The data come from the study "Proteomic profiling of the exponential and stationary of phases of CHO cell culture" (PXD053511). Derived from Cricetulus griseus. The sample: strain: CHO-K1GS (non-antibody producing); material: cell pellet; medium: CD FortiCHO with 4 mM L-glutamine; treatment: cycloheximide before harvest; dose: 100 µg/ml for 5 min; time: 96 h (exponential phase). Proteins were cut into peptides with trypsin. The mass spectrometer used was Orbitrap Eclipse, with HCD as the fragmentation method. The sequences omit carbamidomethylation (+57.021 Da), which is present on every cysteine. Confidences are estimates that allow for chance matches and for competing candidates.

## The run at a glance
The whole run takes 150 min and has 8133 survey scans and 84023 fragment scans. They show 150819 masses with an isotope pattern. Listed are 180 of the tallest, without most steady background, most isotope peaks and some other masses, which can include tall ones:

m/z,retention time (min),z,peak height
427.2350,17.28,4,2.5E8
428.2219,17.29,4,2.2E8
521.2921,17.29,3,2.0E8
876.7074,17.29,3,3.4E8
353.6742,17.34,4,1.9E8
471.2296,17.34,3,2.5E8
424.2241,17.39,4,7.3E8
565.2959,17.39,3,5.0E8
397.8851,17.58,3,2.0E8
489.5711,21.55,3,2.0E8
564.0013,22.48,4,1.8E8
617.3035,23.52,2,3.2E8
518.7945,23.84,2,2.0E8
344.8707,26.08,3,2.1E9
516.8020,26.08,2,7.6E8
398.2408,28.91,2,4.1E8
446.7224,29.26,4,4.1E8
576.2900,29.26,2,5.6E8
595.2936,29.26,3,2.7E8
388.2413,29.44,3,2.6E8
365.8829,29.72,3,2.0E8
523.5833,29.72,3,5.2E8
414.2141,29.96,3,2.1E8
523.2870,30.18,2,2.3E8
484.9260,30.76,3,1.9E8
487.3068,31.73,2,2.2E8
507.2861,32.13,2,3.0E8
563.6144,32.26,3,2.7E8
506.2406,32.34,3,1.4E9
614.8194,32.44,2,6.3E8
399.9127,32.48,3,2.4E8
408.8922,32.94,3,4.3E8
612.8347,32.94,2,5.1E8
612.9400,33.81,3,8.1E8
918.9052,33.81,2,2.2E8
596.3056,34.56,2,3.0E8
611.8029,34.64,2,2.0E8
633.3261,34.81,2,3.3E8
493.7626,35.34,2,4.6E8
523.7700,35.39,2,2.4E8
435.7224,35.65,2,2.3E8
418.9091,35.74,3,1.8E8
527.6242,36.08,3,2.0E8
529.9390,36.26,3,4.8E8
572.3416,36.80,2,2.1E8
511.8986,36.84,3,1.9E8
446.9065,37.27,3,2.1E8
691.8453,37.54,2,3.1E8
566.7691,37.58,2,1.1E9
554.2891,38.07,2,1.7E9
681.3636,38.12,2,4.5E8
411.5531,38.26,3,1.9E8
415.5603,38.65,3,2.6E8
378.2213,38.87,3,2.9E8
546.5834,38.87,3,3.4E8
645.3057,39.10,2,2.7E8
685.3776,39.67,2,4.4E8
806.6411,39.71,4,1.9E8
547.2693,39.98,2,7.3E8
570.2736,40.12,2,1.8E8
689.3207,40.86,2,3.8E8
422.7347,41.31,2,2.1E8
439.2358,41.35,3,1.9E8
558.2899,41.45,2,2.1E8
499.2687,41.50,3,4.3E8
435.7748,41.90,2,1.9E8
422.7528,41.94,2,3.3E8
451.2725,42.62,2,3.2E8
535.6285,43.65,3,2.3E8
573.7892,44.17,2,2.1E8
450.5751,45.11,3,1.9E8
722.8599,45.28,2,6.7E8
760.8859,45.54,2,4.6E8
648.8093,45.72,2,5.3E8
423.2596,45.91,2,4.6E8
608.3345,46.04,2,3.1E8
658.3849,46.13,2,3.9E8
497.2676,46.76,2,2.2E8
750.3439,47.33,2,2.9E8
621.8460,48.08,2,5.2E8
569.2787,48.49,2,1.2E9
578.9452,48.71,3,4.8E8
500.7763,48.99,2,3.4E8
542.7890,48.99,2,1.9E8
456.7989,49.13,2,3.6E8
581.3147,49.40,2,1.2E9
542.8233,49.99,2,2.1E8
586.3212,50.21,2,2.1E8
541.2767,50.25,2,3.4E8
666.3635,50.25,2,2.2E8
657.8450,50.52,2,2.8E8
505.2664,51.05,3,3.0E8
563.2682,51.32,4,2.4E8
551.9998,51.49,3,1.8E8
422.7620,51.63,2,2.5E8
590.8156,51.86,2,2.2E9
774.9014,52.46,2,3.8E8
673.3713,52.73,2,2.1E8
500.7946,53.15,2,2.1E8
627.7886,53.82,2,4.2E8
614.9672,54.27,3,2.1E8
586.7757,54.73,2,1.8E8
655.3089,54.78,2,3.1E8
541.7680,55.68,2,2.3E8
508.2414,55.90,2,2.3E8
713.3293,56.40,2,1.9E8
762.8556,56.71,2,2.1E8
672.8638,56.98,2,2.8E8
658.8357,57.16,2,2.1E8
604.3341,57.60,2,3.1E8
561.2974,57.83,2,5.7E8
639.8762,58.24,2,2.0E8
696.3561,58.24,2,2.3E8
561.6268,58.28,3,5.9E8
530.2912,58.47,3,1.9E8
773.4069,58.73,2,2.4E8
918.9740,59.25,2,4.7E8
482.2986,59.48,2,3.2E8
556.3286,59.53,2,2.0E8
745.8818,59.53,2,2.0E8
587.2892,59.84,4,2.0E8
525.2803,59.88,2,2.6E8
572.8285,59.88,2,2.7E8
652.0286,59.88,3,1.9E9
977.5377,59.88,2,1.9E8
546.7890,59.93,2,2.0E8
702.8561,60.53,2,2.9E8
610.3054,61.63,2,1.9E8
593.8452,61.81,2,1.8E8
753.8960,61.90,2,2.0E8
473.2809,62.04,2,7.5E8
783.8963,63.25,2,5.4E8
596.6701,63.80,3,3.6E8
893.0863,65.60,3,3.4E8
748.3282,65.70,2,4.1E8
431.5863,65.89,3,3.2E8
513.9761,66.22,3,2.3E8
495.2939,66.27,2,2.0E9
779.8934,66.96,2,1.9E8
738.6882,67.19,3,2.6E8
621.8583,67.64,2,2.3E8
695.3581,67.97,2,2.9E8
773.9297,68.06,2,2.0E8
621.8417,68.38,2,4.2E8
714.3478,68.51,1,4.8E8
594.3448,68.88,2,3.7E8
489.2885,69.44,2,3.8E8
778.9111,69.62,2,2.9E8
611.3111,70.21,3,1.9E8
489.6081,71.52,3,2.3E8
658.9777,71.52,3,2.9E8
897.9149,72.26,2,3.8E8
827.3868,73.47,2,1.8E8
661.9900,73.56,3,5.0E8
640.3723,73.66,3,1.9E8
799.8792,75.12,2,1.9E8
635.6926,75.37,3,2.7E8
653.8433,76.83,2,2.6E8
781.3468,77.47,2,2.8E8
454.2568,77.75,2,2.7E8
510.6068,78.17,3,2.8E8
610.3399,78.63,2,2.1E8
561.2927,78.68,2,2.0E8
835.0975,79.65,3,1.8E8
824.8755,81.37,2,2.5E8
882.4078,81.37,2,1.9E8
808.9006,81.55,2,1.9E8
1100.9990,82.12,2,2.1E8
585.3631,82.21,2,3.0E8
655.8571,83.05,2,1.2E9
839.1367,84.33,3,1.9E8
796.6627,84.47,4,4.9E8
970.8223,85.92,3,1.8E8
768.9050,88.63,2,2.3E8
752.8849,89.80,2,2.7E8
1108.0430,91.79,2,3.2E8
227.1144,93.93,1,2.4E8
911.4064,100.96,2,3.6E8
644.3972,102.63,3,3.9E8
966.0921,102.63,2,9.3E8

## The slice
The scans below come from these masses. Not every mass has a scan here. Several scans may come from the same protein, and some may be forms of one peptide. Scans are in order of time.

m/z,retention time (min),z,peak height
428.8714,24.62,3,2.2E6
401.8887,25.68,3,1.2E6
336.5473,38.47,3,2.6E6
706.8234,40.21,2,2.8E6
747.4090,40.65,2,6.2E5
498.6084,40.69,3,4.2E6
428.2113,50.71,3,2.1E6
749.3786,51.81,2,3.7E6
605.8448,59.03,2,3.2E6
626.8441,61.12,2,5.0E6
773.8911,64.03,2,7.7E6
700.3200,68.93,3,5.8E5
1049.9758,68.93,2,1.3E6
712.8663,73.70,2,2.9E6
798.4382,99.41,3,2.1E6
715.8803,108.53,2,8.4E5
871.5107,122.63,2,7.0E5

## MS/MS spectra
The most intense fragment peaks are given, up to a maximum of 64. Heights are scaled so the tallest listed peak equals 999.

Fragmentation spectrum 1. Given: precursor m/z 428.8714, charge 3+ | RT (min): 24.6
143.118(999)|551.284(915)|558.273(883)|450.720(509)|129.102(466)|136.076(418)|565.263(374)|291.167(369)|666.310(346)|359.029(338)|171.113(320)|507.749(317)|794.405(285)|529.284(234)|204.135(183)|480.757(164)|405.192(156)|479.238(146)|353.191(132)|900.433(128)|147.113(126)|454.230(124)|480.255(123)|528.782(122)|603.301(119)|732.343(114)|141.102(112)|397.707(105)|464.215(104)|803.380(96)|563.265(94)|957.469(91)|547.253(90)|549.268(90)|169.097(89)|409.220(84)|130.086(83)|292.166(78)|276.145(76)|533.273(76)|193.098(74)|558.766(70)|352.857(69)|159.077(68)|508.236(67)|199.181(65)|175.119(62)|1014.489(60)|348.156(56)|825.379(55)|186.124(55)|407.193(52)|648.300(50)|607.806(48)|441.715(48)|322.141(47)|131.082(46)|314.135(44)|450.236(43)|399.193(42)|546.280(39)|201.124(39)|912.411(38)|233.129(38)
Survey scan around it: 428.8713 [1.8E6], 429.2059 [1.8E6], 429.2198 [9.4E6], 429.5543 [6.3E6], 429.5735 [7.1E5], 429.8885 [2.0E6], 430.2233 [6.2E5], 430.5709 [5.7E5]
Peak labels:
175.119  y1
409.220  y3
546.280  y4
603.301  y5
732.343  y6
803.380  y7
900.433  y8
450.720  y8^2
508.236  y9^2
405.192  y11^3
169.097  b2
441.715  y8-H2O^2
464.215  b5-H2O
141.102  a2
Putative peptide: APTDPAEGHSFR (prob. 0.90)
From: Sp110 nuclear body protein isoform X4 (LOC100751025, A0A9J7F8J1)

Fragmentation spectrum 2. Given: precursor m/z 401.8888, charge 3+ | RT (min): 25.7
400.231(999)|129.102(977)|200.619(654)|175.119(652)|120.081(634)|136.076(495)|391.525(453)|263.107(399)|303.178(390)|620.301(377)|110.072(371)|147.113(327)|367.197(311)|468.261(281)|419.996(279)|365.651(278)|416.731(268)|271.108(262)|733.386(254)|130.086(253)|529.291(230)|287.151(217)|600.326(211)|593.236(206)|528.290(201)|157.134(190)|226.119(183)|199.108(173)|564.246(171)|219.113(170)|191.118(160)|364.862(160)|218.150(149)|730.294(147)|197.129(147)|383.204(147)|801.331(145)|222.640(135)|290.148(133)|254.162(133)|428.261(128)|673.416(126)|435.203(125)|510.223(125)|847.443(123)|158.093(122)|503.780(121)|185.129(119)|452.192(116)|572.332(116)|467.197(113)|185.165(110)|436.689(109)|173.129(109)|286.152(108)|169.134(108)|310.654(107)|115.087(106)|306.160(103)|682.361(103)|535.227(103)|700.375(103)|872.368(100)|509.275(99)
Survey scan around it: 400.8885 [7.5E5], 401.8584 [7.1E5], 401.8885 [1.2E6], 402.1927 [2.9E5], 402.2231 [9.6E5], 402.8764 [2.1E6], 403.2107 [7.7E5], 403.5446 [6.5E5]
Peak labels:
175.119  y1
303.178  y3
400.231  y4
200.619  y4^2
528.290  y6
700.375  y8
847.443  y9
733.386  b7
367.197  b7^2
158.093  y1-NH3
286.152  y3-NH3
383.204  y4-NH3
682.361  y8-H2O
226.119  GAP internal
120.081  immonium F
Putative peptide: IDKFATGAPGAR (prob. 0.99)
From: E3 ubiquitin-protein ligase TM129 isoform X1 (Tmem129, G3HK79)
Another precursor seems to contribute: LAFAAHECER, charge 3, m/z 401.86; its peaks: b2 185.129, y4 593.236, y5 730.294, y6 801.331, y7 872.368

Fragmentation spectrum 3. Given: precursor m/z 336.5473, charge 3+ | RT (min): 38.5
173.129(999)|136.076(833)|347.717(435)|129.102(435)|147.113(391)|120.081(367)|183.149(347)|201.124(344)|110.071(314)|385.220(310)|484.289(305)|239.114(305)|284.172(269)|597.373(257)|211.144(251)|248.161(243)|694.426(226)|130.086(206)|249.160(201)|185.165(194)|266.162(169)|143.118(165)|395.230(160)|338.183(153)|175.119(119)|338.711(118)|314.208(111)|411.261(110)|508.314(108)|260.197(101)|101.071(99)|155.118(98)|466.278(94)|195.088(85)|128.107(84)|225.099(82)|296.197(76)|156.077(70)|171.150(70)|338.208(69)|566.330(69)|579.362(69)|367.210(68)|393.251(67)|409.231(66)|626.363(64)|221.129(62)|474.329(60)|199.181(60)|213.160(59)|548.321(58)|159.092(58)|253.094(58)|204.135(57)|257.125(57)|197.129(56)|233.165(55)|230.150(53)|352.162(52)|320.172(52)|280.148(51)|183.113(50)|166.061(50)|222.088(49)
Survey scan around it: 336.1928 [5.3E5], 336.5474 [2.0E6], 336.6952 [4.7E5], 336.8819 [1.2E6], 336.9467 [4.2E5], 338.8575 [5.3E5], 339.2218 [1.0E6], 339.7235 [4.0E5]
Peak labels:
147.113  y1
284.172  y2
385.220  y3
484.289  y4
597.373  y5
694.426  y6
347.717  y6^2
201.124  b2
314.208  b3
411.261  b4
129.102  y1-H2O
130.086  y1-NH3
266.162  y2-H2O
367.210  y3-H2O
466.278  y4-H2O
579.362  y5-H2O
338.711  y6-H2O^2
183.113  b2-H2O
296.197  b3-H2O
393.251  b4-H2O
173.129  a2
183.149  LP-CO internal
185.165  VL-CO internal
211.144  LP internal
213.160  VL internal
239.114  TH internal
320.172  VTH-H2O internal
338.183  VTH internal
548.321  PLVTH internal
110.071  immonium H
Putative peptide: TVLPLVTHK (prob. 0.99)
From: Chitobiosyldiphosphodolichol beta-mannosyltransferase (Alg1, A0A9J7JTI6)

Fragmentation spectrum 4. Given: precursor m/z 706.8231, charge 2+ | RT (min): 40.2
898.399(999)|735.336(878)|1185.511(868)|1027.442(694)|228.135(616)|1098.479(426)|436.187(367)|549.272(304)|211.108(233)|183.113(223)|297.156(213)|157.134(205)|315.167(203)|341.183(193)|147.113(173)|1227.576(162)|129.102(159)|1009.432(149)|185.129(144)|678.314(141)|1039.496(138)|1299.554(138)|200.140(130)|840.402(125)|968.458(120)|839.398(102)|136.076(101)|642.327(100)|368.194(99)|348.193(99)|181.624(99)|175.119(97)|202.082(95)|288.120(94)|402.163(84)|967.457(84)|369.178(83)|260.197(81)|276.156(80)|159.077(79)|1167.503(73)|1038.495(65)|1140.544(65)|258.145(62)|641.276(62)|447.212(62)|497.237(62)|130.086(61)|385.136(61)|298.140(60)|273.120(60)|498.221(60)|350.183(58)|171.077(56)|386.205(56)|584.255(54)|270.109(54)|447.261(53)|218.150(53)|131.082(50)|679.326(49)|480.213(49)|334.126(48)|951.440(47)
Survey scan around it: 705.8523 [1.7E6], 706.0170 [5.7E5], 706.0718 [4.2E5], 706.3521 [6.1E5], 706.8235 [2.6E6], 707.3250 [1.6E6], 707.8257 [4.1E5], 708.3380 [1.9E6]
Peak labels:
147.113  y1
276.156  y2
436.187  y3
549.272  y4
898.399  y7
1027.442  y8
1098.479  y9
1185.511  y10
1299.554  y11
228.135  b2
315.167  b3
386.205  b4
678.314  b6
735.336  b7
129.102  y1-H2O
130.086  y1-NH3
258.145  y2-H2O
1009.432  y8-H2O
1167.503  y10-H2O
584.255  y10-H2O^2
641.276  y11-H2O^2
211.108  b2-NH3
297.156  b3-H2O
298.140  b3-NH3
368.194  b4-H2O
369.178  b4-NH3
497.237  b5-H2O
498.221  b5-NH3
200.140  a2
131.082  SA-CO internal
159.077  SA internal
202.082  NS internal
270.109  SAE-H2O internal
273.120  NSA internal
288.120  SAE internal
402.163  NSAE internal
136.076  immonium Y
Putative peptide: LNSAEYGELCEK (prob. 0.99)
From: E3 ubiquitin-protein ligase TM129 isoform X1 (Tmem129, G3HK79)

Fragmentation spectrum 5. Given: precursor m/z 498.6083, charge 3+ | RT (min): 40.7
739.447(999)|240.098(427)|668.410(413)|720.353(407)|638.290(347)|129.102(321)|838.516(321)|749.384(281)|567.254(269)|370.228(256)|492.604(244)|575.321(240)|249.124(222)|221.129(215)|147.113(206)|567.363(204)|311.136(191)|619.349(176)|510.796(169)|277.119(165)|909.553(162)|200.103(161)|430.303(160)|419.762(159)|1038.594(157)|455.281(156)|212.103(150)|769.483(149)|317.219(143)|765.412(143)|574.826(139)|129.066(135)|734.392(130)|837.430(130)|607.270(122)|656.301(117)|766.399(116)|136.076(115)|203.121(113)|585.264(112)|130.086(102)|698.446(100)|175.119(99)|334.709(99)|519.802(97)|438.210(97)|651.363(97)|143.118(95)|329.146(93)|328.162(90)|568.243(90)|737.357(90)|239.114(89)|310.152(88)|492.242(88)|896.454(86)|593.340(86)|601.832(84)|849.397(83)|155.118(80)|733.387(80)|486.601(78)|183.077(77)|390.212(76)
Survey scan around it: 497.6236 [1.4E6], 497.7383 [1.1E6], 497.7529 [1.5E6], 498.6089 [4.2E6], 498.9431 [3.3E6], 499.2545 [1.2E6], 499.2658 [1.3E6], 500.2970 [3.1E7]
Peak labels:
147.113  y1
317.219  y3
430.303  y4
567.363  y5
668.410  y6
334.709  y6^2
739.447  y7
370.228  y7^2
838.516  y8
419.762  y8^2
909.553  y9
455.281  y9^2
1038.594  y10
519.802  y10^2
619.349  y12^2
328.162  b3
585.264  b5
656.301  b6
129.102  y1-H2O
130.086  y1-NH3
510.796  y10-H2O^2
574.826  y11-H2O^2
575.321  y11-NH3^2
239.114  b2-H2O
240.098  b2-NH3
310.152  b3-H2O
311.136  b3-NH3
438.210  b4-H2O
567.254  b5-H2O
638.290  b6-H2O
737.357  b7-H2O
492.604  precursor-H2O^3
200.103  QA internal
329.146  AQE internal
Putative peptide: QQAQEAVATHLGLK (prob. 0.99)
From: Protoporphyrinogen oxidase (Ppox, G3HU16)
Another precursor seems to contribute: FELDTSER, charge 2, m/z 498.74; its peaks: y1 175.119, b2 277.119, y4 492.242, y5 607.270, y6 720.353, y7 849.397

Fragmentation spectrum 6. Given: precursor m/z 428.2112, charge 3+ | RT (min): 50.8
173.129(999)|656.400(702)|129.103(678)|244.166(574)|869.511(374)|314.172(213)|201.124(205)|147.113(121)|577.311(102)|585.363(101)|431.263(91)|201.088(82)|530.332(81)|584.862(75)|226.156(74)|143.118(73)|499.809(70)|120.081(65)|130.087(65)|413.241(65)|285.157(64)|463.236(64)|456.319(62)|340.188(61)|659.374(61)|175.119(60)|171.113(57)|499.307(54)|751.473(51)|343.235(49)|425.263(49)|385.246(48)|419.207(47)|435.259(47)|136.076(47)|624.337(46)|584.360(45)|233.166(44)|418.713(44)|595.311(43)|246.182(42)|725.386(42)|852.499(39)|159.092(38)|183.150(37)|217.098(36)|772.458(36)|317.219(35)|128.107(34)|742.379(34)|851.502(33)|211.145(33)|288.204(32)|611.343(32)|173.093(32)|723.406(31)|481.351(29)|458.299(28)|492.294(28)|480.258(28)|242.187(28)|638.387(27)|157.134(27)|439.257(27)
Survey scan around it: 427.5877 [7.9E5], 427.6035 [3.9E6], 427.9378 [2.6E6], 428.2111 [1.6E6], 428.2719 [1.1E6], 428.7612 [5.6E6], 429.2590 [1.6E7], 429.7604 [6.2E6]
Peak labels:
175.119  y1
288.204  y2
425.263  y3
611.343  y4
725.386  y5
463.236  y7^2
418.713  y6-H2O^2
419.207  y6-NH3^2
159.092  immonium W
Putative peptide: EDLAENWHIR (prob. 0.90)
From: Chitobiosyldiphosphodolichol beta-mannosyltransferase (Alg1, A0A9J7JTI6)
Another precursor seems to contribute: LGLKPLEVNAVK, charge 3, m/z 427.60; its peaks: y1 147.113, b2 171.113, y2 246.182, y3 317.219, y4 431.263, y5 530.332, y6 659.374, b7 751.473, y7 772.458, y8 869.511

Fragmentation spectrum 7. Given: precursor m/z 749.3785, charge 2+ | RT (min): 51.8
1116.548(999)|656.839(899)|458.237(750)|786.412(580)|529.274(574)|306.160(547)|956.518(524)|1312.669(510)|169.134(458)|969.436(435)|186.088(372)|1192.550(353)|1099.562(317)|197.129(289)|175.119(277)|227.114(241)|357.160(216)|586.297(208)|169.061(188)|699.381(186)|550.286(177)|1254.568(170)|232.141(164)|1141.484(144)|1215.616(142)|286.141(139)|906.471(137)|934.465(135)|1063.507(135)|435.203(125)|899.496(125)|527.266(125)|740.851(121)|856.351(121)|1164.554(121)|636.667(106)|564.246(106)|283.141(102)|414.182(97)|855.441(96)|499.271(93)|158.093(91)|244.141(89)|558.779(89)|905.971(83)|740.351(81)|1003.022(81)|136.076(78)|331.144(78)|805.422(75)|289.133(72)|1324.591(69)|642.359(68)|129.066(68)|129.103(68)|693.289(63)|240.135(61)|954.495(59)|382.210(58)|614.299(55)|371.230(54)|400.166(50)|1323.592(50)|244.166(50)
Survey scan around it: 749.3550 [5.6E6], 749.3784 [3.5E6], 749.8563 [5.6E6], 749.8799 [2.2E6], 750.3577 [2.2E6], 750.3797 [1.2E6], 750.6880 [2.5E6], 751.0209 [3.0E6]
Peak labels:
175.119  y1
232.141  y2
458.237  y4
586.297  y5
699.381  y6
786.412  y7
899.496  y8
956.518  y9
1116.548  y10
558.779  y10^2
1215.616  y11
1312.669  y12
656.839  y12^2
186.088  b2
283.141  b3
382.210  b4
169.061  b2-NH3
158.093  a2
169.134  PV-CO internal
197.129  PV internal
331.144  CGL internal
357.160  PVC internal
371.230  GLSL internal
414.182  PVCG internal
527.266  PVCGL internal
614.299  PVCGLS internal
Putative peptide: GQPVCGLSLQPEGR (prob. 0.99)
From: Protoporphyrinogen oxidase (Ppox, G3HU16)
Another precursor seems to contribute: SRLGDLYEEEMR, charge 2, m/z 749.36; its peaks: b2 244.141, y2 306.160, y3 435.203, b5 529.274, y4 564.246, b6 642.359, y5 693.289, b7 805.422, y6 856.351, b8 934.465, y7 969.436, b9 1063.507, y9 1141.484, b10 1192.550, y10 1254.568, b11 1323.592

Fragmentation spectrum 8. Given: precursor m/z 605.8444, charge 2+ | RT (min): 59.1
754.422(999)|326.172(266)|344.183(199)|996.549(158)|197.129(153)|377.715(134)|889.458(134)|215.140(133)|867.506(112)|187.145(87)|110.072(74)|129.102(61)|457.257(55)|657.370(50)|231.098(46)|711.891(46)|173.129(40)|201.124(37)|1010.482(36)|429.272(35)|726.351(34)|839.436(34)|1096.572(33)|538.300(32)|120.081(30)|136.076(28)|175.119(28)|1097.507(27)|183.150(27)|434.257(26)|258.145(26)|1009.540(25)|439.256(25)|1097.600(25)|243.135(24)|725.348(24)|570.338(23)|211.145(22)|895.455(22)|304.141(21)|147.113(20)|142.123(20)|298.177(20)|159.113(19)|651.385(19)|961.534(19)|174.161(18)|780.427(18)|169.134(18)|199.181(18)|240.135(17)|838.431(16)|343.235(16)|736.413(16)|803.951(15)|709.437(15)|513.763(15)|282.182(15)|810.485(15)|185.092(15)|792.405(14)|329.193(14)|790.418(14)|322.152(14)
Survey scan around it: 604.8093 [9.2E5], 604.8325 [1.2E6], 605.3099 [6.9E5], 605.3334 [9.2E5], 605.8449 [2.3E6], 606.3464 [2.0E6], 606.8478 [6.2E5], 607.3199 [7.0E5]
Peak labels:
175.119  y1
329.193  y3
570.338  y6
657.370  y7
377.715  y8^2
867.506  y9
434.257  y9^2
996.549  y10
1097.600  y11
215.140  b2
344.183  b3
197.129  b2-H2O
326.172  b3-H2O
439.256  b4-H2O
187.145  a2
173.129  SL-CO internal
183.150  LP-CO internal
185.092  PS internal
201.124  SL internal
211.145  LP internal
231.098  TE internal
240.135  SLG-H2O internal
243.135  EL internal
258.145  SLG internal
298.177  LPS internal
Putative peptide: LTELPSLGAGPR (prob. 0.99)
From: Chitobiosyldiphosphodolichol beta-mannosyltransferase (Alg1, A0A9J7JTI6)

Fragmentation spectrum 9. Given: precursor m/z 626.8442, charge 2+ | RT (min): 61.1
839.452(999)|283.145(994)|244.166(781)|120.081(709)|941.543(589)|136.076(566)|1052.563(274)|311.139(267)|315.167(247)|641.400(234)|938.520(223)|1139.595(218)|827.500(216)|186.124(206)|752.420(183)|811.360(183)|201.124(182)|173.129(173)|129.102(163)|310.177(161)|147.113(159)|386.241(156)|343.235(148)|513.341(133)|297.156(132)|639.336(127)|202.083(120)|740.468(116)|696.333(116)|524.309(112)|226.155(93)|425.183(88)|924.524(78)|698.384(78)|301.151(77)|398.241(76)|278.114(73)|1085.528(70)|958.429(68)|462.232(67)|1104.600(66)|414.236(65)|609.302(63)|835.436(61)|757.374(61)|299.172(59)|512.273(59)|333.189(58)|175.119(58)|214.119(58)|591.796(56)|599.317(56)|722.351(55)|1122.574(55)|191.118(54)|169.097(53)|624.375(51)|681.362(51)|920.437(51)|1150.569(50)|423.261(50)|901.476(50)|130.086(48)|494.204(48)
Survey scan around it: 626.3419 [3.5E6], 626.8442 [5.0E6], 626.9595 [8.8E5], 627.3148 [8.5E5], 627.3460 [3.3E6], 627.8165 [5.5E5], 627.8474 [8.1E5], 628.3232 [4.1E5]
Peak labels:
147.113  y1
310.177  y2
423.261  y3
524.309  y4
639.336  y5
752.420  y6
839.452  y7
938.520  y8
1052.563  y9
1139.595  y10
201.124  b2
315.167  b3
414.236  b4
129.102  y1-H2O
130.086  y1-NH3
1122.574  y10-NH3
297.156  b3-H2O
173.129  a2
386.241  a4
301.151  SNV internal
136.076  immonium Y
Putative peptide: LSNVSLDTIYK (prob. 0.99)
From: Coiled-coil domain-containing protein 90B, mitochondrial isoform X1 (Ccdc90b, A0A9J7FM56)
Another precursor seems to contribute: FYNSVQGLVPK, charge 2, m/z 626.34; its peaks: y2 244.166, b2 311.139, y3 343.235, b3 425.183, y5 513.341, y6 641.400, y7 740.468, y8 827.500, y9 941.543, y10 1104.600

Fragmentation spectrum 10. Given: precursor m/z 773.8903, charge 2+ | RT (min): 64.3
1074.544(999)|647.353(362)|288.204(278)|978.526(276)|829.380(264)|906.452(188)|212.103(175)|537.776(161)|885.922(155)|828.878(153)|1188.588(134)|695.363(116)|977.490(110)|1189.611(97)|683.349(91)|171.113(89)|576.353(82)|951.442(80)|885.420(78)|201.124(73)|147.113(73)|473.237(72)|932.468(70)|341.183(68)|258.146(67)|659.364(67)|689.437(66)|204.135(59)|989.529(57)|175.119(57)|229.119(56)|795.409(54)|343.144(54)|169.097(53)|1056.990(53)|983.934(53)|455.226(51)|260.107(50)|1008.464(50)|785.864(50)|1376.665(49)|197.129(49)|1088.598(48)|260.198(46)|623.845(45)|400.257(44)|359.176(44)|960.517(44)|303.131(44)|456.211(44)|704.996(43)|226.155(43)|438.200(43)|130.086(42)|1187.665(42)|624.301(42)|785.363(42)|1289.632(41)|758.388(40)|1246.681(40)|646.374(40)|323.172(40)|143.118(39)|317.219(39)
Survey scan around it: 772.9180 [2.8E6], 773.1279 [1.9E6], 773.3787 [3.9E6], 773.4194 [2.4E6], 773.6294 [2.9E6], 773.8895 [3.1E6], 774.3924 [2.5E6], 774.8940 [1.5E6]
Peak labels:
175.119  y1
288.204  y2
647.353  y5
906.452  y7
977.490  y8
1074.544  y9
537.776  y9^2
1188.588  y10
1289.632  y11
1376.665  y12
171.113  b2
258.146  b3
473.237  b5
758.388  y6-NH3
341.183  b4-H2O
455.226  b5-H2O
456.211  b5-NH3
624.301  b7-NH3
143.118  a2
169.097  PA internal
201.124  DI-CO internal
212.103  NP internal
229.119  DI internal
260.107  MQ internal
303.131  STN internal
Putative peptide: VASTNPAMQPFDIR (prob. 0.99)
From: E3 ubiquitin-protein ligase TM129 isoform X1 (Tmem129, G3HK79)
Another precursor seems to contribute: KPGPPVLSSDPNMLSNEEAGHHFEQMLK, charge 4, m/z 773.13; its peaks: y1 147.113, b2 226.155, y2 260.198, b6 576.353, b7 689.437, y6 795.409, y7 932.468, b10 978.526

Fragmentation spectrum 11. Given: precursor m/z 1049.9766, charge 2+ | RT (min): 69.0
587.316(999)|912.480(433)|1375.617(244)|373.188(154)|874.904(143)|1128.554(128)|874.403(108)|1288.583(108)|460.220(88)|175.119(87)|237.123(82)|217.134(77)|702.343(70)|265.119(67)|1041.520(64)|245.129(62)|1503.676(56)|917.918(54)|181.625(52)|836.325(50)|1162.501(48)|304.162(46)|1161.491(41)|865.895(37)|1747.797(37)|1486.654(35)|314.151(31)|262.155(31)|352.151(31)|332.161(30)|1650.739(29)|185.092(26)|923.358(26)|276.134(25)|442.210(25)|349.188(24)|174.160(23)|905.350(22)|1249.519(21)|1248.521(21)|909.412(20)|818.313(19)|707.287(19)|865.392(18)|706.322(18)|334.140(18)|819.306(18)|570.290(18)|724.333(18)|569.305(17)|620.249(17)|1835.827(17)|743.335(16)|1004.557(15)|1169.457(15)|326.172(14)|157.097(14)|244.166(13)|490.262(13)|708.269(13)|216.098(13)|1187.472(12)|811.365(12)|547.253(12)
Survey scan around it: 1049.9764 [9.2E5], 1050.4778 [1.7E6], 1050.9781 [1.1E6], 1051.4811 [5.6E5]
Peak labels:
175.119  y1
304.162  y2
490.262  y4
587.316  y5
702.343  y6
912.480  y8
1041.520  y9
1128.554  y10
1288.583  y11
1375.617  y12
1503.676  y13
1650.739  y14
1747.797  y15
874.403  y15^2
917.918  y16^2
265.119  b2
352.151  b3
724.333  b6
811.365  b7
1187.472  b10
569.305  y5-H2O
570.290  y5-NH3
1486.654  y13-NH3
743.335  y13-H2O^2
865.392  y15-H2O^2
865.895  y15-NH3^2
909.412  y16-NH3^2
334.140  b3-H2O
706.322  b6-H2O
1169.457  b10-H2O
237.123  a2
157.097  SP-CO internal
185.092  SP internal
216.098  QS internal
217.134  PF-CO internal
245.129  PF internal
276.134  FQ internal
314.151  SPF-H2O internal
326.172  PLD internal
332.161  SPF internal
373.188  PFQ internal
460.220  SPFQ internal
620.249  PFQSC internal
707.287  PFQSCS internal
874.904  y15^2 isotope
Putative peptide: TYSPFQSCSEPLDPSVER (prob. 0.99)
From: Chitobiosyldiphosphodolichol beta-mannosyltransferase (Alg1, A0A9J7JTI6)

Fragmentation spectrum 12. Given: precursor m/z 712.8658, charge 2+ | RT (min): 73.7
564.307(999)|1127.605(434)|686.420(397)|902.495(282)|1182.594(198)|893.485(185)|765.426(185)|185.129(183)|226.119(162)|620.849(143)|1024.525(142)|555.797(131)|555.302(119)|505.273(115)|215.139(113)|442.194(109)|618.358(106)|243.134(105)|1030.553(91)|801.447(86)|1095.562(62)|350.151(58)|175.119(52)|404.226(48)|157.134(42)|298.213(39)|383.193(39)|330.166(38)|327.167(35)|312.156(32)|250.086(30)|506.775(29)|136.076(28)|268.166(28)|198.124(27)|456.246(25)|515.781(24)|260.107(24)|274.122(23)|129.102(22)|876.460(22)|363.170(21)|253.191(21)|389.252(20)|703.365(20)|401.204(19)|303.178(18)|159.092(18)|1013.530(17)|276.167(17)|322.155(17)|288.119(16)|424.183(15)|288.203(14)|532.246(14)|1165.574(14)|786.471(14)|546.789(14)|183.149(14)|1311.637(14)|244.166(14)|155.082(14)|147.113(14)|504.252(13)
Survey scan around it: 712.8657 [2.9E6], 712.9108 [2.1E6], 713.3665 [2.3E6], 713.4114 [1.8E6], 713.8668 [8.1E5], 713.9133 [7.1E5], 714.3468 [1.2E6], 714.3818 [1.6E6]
Peak labels:
175.119  y1
303.178  y2
404.226  y3
505.273  y4
618.358  y5
765.426  y6
893.485  y7
1024.525  y8
1095.562  y9
1182.594  y10
1311.637  y11
243.134  b2
330.166  b3
401.204  b4
532.246  b5
876.460  y7-NH3
504.252  y8-NH3^2
1165.574  y10-NH3
312.156  b3-H2O
383.193  b4-H2O
215.139  a2
288.119  ESA internal
Putative peptide: LESAMQFLTTQR (prob. 0.99)
From: Protoporphyrinogen oxidase (Ppox, G3HU16)
Another precursor seems to contribute: LALPQTDPSLLTR, charge 2, m/z 712.91; its peaks: b2 185.129, y2 276.167, b3 298.213, y3 389.252, y6 686.420, y7 801.447, y8 902.495, y9 1030.553, y10 1127.605

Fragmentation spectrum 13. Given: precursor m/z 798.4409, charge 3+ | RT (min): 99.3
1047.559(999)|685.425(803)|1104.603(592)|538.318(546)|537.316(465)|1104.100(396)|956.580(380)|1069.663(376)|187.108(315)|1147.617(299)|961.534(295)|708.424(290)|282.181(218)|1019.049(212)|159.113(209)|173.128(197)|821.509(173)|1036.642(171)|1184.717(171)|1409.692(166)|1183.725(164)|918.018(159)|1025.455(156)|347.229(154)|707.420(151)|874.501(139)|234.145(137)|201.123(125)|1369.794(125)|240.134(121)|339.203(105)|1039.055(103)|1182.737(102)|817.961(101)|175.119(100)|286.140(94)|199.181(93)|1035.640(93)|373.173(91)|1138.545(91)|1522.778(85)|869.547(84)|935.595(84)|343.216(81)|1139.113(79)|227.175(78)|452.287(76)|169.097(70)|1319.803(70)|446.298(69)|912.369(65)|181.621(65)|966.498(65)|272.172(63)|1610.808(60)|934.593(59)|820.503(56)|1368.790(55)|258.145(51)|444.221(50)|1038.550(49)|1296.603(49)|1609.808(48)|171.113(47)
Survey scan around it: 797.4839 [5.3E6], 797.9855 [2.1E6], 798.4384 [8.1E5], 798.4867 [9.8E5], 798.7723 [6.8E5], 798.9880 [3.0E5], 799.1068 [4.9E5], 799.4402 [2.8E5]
Peak labels:
234.145  y2
347.229  y3
446.298  y4
685.425  y7
343.216  y7^2
869.547  y9
956.580  y10
1069.663  y11
1182.737  y12
1319.803  y13
817.961  y16^2
874.501  y17^2
918.018  y18^2
961.534  y19^2
1019.049  y20^2
1047.559  y21^2
1104.100  y22^2
1147.617  y23^2
187.108  b2
1038.550  y21-H2O^2
1139.113  y23-NH3^2
169.097  b2-H2O
282.181  b3-H2O
339.203  b4-H2O
159.113  a2
171.113  LG internal
173.128  SL-CO internal
199.181  II-CO internal
201.123  SL internal
227.175  II internal
240.134  PAA internal
258.145  SLG internal
286.140  LGD internal
373.173  SLGD internal
452.287  PAAVL internal
1039.055  y21-H2O^2 isotope
1104.603  y22^2 isotope
Putative peptide: VSLGDSSLEADHIISAIPAAVLSK (prob. 0.99)
From: Protoporphyrinogen oxidase (Ppox, G3HU16)

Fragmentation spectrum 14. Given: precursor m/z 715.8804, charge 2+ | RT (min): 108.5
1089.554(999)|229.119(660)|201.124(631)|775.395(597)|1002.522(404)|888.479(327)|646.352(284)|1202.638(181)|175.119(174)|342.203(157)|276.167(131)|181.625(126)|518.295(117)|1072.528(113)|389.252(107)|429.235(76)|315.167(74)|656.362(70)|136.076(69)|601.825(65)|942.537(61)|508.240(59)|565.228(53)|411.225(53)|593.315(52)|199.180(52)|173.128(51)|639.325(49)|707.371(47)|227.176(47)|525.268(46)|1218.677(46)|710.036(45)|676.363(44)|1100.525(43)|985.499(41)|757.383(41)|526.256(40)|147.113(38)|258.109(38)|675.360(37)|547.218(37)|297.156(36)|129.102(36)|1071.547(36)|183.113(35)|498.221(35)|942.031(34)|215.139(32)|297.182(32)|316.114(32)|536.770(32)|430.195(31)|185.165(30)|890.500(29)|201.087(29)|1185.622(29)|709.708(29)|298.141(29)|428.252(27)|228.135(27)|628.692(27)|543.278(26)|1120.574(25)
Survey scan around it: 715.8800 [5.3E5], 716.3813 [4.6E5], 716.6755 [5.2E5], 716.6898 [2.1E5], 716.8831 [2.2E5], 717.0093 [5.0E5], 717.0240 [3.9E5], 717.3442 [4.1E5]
Peak labels:
175.119  y1
276.167  y2
389.252  y3
518.295  y4
646.352  y5
775.395  y6
888.479  y7
1002.522  y8
1089.554  y9
1202.638  y10
601.825  y10^2
229.119  b2
342.203  b3
429.235  b4
543.278  b5
656.362  b6
757.383  y6-H2O
985.499  y8-NH3
1071.547  y9-H2O
1072.528  y9-NH3
536.770  y9-NH3^2
1185.622  y10-NH3
593.315  y10-NH3^2
411.225  b4-H2O
525.268  b5-H2O
526.256  b5-NH3
201.124  a2
707.371  precursor-NH3^2
199.180  LL-CO internal
215.139  IT internal
227.176  LL internal
228.135  NL internal
258.109  EQ internal
297.156  LSN-H2O internal
315.167  LSN internal
428.252  LLSN internal
Putative peptide: DLLSNLEQEITR (prob. 0.99)
From: mRNA export factor GLE1 (Gle1, A0A8C2N7I1)

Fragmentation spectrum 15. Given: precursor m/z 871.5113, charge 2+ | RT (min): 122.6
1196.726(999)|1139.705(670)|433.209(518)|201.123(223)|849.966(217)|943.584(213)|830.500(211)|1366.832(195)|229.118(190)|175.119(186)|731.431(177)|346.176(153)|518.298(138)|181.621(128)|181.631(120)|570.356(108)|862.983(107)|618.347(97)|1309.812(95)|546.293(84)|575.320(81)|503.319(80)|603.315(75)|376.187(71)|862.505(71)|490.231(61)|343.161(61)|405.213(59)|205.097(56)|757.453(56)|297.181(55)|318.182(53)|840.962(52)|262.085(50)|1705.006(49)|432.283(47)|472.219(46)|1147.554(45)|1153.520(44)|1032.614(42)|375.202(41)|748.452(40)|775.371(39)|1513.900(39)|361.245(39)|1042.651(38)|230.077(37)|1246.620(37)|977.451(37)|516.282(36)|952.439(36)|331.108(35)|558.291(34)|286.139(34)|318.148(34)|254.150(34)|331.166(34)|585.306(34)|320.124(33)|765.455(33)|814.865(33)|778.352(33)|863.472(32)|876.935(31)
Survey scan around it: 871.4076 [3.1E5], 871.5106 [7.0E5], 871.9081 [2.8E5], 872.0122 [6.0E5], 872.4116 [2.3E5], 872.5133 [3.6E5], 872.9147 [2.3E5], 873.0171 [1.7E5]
Peak labels:
361.245  y3
432.283  y4
503.319  y5
618.347  y6
731.431  y7
830.500  y8
943.584  y9
1042.651  y10
1139.705  y11
570.356  y11^2
1196.726  y12
1309.812  y13
1366.832  y14
1513.900  y15
757.453  y15^2
229.118  b2
376.187  b3
433.209  b4
546.293  b5
603.315  b6
748.452  y15-H2O^2
585.306  b6-H2O
201.123  a2
405.213  a4
518.298  a5
575.320  a6
862.505  precursor-H2O^2
205.097  FG internal
254.150  GPV internal
318.182  IFG internal
375.202  FGLG internal
Putative peptide: DIFGLGPVLVLDAATLK (prob. 0.99)
From: Interferon-related developmental regulator 2 (Ifrd2, A0A8C2LXX2)

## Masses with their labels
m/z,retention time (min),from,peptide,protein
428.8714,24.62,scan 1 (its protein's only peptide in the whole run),APTDPAEGHSFR,Sp110 nuclear body protein isoform X4 (A0A9J7F8J1) (rests on one peptide)
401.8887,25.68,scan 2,IDKFATGAPGAR,Tmem129
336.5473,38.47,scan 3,TVLPLVTHK,Alg1
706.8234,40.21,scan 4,LNSAEYGELCEK,Tmem129
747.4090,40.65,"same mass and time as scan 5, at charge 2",QQAQEAVATHLGLK,Ppox
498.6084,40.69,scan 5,QQAQEAVATHLGLK,Ppox
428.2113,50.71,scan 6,EDLAENWHIR,Alg1
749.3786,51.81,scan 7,GQPVCGLSLQPEGR,Ppox
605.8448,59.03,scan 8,LTELPSLGAGPR,Alg1
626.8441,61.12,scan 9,LSNVSLDTIYK,Ccdc90b
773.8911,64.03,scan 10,VASTNPAMQPFDIR,Tmem129
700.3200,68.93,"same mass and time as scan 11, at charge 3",TYSPFQSCSEPLDPSVER,Alg1
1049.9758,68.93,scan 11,TYSPFQSCSEPLDPSVER,Alg1
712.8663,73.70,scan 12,LESAMQFLTTQR,Ppox
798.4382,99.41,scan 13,VSLGDSSLEADHIISAIPAAVLSK,Ppox
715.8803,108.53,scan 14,DLLSNLEQEITR,Gle1
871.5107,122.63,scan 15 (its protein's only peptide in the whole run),DIFGLGPVLVLDAATLK,Ifrd2 (rests on one peptide)

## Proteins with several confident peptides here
- Scans 2, 4 and 10: 3 peptides of E3 ubiquitin-protein ligase TM129 isoform X1 (Tmem129, G3HK79). These scans cover residues 152-163 and 214-239 of its 362 residues.
- Scans 3, 6, 8 and 11: 4 peptides of Chitobiosyldiphosphodolichol beta-mannosyltransferase (Alg1, A0A9J7JTI6). These scans cover residues 92-103, 205-214, 244-261 and 460-468 of its 468 residues.
- Scans 5, 7, 12 and 13: 4 peptides of Protoporphyrinogen oxidase (Ppox, G3HU16). These scans cover residues 254-267, 270-293, 391-404 and 430-441 of its 477 residues.